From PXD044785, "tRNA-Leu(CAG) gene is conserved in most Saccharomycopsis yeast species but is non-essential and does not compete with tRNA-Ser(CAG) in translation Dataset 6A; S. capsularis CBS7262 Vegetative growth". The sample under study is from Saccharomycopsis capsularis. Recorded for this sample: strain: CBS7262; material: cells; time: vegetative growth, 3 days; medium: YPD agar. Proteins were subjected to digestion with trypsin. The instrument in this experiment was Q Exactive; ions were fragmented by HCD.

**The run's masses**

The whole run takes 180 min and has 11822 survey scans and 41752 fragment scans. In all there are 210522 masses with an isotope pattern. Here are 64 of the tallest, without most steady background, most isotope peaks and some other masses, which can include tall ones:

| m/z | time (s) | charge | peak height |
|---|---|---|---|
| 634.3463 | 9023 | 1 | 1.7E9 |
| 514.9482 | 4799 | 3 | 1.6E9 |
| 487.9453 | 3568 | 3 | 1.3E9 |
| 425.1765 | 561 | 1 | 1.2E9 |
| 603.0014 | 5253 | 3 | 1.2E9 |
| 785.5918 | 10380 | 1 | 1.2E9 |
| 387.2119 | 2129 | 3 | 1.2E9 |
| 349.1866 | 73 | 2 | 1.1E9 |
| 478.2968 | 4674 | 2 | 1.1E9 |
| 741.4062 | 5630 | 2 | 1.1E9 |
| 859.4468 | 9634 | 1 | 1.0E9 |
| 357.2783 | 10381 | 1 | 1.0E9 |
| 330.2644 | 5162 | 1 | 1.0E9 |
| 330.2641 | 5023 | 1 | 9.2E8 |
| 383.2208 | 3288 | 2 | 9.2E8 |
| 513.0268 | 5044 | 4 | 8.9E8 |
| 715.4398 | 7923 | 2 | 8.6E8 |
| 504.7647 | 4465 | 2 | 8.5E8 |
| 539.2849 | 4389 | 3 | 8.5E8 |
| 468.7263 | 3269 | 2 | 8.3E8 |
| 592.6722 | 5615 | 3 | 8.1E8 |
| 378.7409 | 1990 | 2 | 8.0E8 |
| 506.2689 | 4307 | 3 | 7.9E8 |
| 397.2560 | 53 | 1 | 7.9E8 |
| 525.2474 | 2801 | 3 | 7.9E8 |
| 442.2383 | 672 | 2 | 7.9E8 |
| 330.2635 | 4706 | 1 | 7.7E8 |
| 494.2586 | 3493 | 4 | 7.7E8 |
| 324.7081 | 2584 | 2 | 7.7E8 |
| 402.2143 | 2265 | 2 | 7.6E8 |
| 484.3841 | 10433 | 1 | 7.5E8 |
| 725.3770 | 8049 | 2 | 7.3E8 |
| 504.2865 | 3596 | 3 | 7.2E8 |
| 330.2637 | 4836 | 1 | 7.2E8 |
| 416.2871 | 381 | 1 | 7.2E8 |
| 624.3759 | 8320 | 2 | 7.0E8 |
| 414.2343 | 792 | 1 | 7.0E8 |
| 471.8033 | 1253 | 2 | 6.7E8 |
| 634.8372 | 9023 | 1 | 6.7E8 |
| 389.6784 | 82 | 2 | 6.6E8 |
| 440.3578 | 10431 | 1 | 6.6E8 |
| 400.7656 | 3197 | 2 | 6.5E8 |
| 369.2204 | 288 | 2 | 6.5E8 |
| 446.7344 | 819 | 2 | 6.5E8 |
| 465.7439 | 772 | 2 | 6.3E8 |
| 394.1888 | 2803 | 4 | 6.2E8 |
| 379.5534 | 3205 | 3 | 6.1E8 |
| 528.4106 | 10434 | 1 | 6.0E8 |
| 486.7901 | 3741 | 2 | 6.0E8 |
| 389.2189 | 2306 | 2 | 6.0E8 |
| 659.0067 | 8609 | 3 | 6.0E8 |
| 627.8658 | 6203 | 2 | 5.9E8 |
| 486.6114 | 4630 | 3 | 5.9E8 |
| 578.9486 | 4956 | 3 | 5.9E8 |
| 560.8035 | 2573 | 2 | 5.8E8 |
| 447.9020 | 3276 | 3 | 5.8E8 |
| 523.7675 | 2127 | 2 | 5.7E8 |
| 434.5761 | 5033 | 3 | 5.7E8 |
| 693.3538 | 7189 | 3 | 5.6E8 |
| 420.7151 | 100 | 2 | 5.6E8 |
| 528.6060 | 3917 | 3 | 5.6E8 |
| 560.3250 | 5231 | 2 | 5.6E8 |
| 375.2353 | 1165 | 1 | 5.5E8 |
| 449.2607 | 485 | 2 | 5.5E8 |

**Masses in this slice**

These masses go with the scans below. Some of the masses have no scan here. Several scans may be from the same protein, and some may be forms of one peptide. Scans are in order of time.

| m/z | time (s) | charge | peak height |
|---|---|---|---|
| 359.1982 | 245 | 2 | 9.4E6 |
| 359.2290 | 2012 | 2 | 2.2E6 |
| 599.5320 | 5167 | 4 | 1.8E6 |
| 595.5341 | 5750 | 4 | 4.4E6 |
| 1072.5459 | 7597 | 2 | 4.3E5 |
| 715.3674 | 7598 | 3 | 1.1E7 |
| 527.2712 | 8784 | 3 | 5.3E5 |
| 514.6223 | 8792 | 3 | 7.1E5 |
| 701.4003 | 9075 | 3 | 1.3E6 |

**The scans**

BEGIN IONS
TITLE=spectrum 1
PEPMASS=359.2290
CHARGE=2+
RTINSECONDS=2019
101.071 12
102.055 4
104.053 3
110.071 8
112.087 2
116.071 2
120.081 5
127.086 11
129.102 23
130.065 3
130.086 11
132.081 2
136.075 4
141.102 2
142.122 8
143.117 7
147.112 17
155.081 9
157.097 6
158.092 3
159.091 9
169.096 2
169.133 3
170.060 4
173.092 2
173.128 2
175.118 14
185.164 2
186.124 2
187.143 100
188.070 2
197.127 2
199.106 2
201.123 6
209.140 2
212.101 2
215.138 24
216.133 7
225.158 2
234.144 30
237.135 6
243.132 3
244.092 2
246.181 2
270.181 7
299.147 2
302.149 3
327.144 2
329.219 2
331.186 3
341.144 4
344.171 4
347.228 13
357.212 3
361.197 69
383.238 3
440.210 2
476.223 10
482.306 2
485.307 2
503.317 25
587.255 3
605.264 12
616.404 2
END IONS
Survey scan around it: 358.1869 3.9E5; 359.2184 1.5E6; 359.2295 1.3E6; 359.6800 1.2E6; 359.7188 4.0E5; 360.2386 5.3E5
Hits:
1. TIGVLSK, 90%
Annotated peaks: {"a(2)+": 187.143, "y(2)+": 234.144, "y(5)+": 503.317, "b(2)+": 215.138, "y(1)-H2O+": 129.102, "y(1)+": 147.112, "y(3)+": 347.228, "y(1)-NH3+": 130.086, "int IGV": 270.181, "y(2)-H2O+": 216.133, "int GV": 157.097, "int LS": 201.123, "int GVLS": 357.212, "y(3)-H2O+": 329.219, "int LS-CO": 173.128, "b(2)-H2O+": 197.127, "y(6)+": 616.404, "y(5)-H2O+": 485.307}

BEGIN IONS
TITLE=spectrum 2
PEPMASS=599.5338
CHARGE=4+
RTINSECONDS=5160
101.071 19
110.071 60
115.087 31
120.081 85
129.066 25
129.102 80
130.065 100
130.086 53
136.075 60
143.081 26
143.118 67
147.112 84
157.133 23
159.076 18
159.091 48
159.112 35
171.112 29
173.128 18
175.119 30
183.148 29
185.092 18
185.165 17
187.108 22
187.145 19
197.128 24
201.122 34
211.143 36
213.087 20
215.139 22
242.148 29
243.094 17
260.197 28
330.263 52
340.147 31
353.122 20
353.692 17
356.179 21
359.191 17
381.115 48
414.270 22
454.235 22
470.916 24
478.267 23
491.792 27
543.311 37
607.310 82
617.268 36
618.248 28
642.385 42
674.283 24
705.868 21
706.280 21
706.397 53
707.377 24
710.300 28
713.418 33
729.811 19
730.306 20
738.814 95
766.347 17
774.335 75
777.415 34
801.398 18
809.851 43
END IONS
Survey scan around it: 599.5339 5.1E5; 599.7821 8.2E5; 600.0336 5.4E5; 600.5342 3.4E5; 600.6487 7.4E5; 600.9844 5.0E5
Hits: unknown

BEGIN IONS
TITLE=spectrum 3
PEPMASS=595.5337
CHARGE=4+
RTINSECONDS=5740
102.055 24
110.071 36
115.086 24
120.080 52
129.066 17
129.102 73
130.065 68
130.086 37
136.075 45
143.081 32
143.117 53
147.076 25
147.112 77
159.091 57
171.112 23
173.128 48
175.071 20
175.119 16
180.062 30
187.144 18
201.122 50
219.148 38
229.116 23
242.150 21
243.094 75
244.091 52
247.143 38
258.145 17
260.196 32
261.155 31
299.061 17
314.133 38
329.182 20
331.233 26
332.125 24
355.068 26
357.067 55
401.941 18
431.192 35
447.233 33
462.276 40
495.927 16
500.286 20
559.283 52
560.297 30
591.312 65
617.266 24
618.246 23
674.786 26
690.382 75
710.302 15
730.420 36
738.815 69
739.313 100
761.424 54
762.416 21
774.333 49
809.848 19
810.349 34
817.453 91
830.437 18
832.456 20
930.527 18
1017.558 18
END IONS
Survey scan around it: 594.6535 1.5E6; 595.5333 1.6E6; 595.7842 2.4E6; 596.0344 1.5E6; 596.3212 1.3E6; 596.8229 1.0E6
Hits: none found

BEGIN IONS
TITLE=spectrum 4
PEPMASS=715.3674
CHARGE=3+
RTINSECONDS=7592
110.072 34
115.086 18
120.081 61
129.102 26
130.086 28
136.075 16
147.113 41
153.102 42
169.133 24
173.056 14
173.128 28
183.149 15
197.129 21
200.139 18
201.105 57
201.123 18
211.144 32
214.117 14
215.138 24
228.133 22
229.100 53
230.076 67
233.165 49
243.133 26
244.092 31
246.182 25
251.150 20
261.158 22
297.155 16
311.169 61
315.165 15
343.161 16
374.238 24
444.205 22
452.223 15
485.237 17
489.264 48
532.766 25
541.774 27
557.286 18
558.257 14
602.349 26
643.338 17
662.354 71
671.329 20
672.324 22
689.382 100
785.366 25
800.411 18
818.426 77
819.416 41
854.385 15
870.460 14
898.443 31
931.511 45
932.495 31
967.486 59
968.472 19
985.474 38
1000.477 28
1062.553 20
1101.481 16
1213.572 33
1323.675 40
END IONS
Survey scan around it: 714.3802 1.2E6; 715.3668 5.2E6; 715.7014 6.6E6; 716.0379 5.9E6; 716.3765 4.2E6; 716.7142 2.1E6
Hits:
1. IFC(cam)LHGGLSPMIESIDQVK, 99%
Annotated peaks: {"y(6)+": 689.382, "y(7)+": 818.426, "F immonium": 120.081, "b(9)-H2O+": 967.486, "int PM-CO": 201.105, "int PM": 229.100, "a(2)+": 233.165, "y(4)+": 489.264, "y(8)+": 931.511, "y(1)+": 147.113, "b(15)-H2O++": 819.416, "b(9)+": 985.474, "H immonium": 110.072, "b(11)+": 1213.572, "int DQ": 244.092, "b(8)+": 898.443, "y(1)-NH3+": 130.086, "int LS-CO": 173.128, "b(10)++": 541.774, "y(1)-H2O+": 129.102, "int IE": 243.133, "y(5)+": 602.349, "b(7)+": 785.366, "b(10)-H2O++": 532.766, "y(2)+": 246.182, "int IE-CO": 215.138, "y(3)+": 374.238, "int QV": 228.133, "int SIDQ": 444.205, "b(2)+": 261.158, "int LH": 251.150, "b(5)+": 671.329, "y(9)+": 1062.553, "y(7)-H2O+": 800.411, "int LS": 201.123, "int QV-CO": 200.139, "a(5)+": 643.338, "int DQV": 343.161, "int GGLS": 315.165, "int PMIES": 558.257, "a(8)+": 870.460}

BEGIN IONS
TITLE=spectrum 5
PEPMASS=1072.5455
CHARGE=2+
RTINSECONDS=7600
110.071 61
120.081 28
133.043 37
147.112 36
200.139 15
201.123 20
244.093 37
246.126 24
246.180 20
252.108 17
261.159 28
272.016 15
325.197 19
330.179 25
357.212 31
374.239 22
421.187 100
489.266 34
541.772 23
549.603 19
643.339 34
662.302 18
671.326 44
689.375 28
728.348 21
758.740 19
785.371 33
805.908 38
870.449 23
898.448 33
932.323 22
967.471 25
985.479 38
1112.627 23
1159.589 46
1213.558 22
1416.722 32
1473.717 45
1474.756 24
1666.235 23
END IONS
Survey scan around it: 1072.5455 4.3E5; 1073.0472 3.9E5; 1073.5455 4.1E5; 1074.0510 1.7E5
The same neutral mass as scan 4, in a different charge state and at about the same time. The peaks in common include that scan's b(9)+, b(10)++, b(11)+, y(1)+, y(2)+, y(3)+, y(4)+ and y(6)+.
Hits:
1. IFC(cam)LHGGLSPMIESIDQVK, 99%
Annotated peaks: {"b(3)+": 421.187, "H immonium": 110.071, "y(10)+": 1159.589, "b(5)+": 671.326, "y(15)++": 805.908, "b(9)+": 985.479, "int DQ": 244.093, "C(cam) immonium": 133.043, "y(1)+": 147.112, "y(4)+": 489.266, "b(7)+": 785.371, "b(8)+": 898.448, "y(13)+": 1416.722, "y(3)-NH3+": 357.212, "b(2)+": 261.159, "F immonium": 120.081, "y(6)+": 689.375, "b(9)-H2O+": 967.471, "b(10)++": 541.772, "y(3)+": 374.239, "b(11)+": 1213.558, "b(6)+": 728.348, "int LS": 201.123, "y(2)+": 246.180, "int HGG": 252.108}

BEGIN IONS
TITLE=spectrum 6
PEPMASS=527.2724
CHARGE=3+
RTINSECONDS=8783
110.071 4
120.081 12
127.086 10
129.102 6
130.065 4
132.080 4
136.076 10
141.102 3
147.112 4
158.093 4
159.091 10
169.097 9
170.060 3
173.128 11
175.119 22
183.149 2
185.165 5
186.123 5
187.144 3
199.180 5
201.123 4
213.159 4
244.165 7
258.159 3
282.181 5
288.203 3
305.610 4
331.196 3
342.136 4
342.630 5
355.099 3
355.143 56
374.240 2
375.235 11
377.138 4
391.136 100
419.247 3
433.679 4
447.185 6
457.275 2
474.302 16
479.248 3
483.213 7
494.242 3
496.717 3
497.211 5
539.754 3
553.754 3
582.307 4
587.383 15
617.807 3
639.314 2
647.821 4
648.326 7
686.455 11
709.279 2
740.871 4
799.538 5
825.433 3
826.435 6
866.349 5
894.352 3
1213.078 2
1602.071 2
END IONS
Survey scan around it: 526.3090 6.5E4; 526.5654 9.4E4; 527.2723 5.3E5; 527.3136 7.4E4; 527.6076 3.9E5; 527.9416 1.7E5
Hits:
1. VWMGPGDIVLVSLR + a potassium ion in place of a proton (+37.956 Da) (site open), 90%
Annotated peaks: {"y(1)+": 175.119, "y(4)+": 474.302, "y(5)+": 587.383, "y(3)+": 375.235, "y(6)+": 686.455, "W immonium": 159.091, "y(7)+": 799.538, "y(1)-NH3+": 158.093, "y(12)++": 647.821, "y(13)++": 740.871, "y(11)++": 582.307, "a(2)+": 258.159, "y(2)+": 288.203, "b(8)+": 894.352, "y(12)-NH3++": 639.314, "y(4)-NH3+": 457.275}

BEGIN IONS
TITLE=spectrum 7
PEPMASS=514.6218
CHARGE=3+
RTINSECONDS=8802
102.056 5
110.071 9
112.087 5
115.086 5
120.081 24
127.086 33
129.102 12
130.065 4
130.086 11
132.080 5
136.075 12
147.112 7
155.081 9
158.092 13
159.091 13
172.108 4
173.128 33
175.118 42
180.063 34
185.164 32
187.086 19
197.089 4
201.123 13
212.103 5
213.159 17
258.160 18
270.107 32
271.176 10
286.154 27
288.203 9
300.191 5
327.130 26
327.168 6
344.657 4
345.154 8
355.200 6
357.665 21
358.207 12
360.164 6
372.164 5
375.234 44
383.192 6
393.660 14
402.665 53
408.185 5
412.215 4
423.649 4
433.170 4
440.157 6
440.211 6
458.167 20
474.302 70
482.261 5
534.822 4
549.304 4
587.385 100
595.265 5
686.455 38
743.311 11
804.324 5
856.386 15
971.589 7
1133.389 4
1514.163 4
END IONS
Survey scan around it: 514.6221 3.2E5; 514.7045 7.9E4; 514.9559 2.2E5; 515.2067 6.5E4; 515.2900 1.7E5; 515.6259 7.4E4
Compared with scan 6, this peptide measures about 37.95 Da lighter. Recurring here: scan 6's y(1)+, y(2)+, y(3)+, y(4)+, y(5)+ and y(6)+.
Hits:
1. VWMGPGDIVLVSLR, 99%
Annotated peaks: {"y(5)+": 587.385, "y(4)+": 474.302, "y(3)+": 375.234, "y(1)+": 175.118, "y(6)+": 686.455, "int GP-CO": 127.086, "int SL-CO": 173.128, "int IV-CO": 185.164, "int PGD": 270.107, "b(2)+": 286.154, "int GPGD": 327.130, "a(2)+": 258.160, "int IV": 213.159, "int SL": 201.123, "y(1)-NH3+": 158.092, "W immonium": 159.091, "y(3)-NH3+": 358.207, "b(7)+": 743.311, "y(2)-NH3+": 271.176, "int GP": 155.081, "y(2)+": 288.203, "y(9)+": 971.589, "int PGDI": 383.192, "R-NH3 immonium": 112.087, "int PGDIV": 482.261, "int GPG": 212.103, "int LVS": 300.191, "y(10)++": 534.822}

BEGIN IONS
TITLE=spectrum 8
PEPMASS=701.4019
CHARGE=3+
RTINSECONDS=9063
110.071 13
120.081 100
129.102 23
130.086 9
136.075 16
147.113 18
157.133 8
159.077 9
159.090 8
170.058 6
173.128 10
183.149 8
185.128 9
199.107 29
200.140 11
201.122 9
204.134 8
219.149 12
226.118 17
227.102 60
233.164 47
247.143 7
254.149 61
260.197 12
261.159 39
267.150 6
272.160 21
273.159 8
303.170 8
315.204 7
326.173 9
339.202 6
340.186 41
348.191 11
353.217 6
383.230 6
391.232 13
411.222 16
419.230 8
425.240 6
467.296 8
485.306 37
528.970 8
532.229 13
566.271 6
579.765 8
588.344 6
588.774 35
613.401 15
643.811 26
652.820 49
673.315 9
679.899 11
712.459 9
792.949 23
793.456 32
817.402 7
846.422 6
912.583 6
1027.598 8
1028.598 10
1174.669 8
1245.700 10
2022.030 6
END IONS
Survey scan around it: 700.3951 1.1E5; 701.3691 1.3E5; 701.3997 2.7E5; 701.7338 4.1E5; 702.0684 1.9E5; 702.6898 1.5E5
Hits:
1. ASLFVPELAFDSLVKPQIK, 99%
Annotated peaks: {"F immonium": 120.081, "b(3)-H2O+": 254.149, "int PEL": 340.186, "y(4)+": 485.306, "y(14)++ isotope": 793.456, "y(1)-H2O+": 129.102, "y(14)++": 792.949, "b(3)+": 272.160, "y(1)+": 147.113, "int PELA": 411.222, "y(5)+": 613.401, "a(4)+": 391.232, "y(2)+": 260.197, "y(12)++": 679.899, "int SLF": 348.191, "y(11)+": 1245.700, "y(9)+ isotope": 1028.598, "y(1)-NH3+": 130.086, "b(2)+": 159.077, "y(6)+": 712.459, "int PELAFD": 673.315, "y(10)+": 1174.669, "b(4)+": 419.230, "y(4)-H2O+": 467.296, "y(9)+": 1027.598, "int PQI": 339.202, "y(8)+": 912.583}

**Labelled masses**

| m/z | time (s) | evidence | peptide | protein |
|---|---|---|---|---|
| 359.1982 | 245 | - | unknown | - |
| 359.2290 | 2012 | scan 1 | TIGVLSK | Dynamin-related GTPase (A0AAV5QE43) |
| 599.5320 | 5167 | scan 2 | unknown | - |
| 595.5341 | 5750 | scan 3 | unknown | - |
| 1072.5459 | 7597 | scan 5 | IFC(cam)LHGGLSPMIESIDQVK | Serine/threonine-protein phosphatase (A0AAV5QVZ6) |
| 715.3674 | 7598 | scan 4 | IFC(cam)LHGGLSPMIESIDQVK | Serine/threonine-protein phosphatase (A0AAV5QVZ6) |
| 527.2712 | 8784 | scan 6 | VWMGPGDIVLVSLR with a potassium ion in place of a proton (+37.956 Da) (unlocalised) | S1-like domain-containing protein (A0AAV5QRG9) |
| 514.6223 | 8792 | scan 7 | VWMGPGDIVLVSLR | S1-like domain-containing protein (A0AAV5QRG9) |
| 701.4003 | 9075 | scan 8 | ASLFVPELAFDSLVKPQIK | Dynamin-related GTPase (A0AAV5QE43) |

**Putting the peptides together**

- Scans 1 and 8: 2 peptides of Dynamin-related GTPase (DASC09_001610, A0AAV5QE43, Saccharomycopsis crataegensis). These scans cover residues 239-245 and 441-459 of its 825 residues.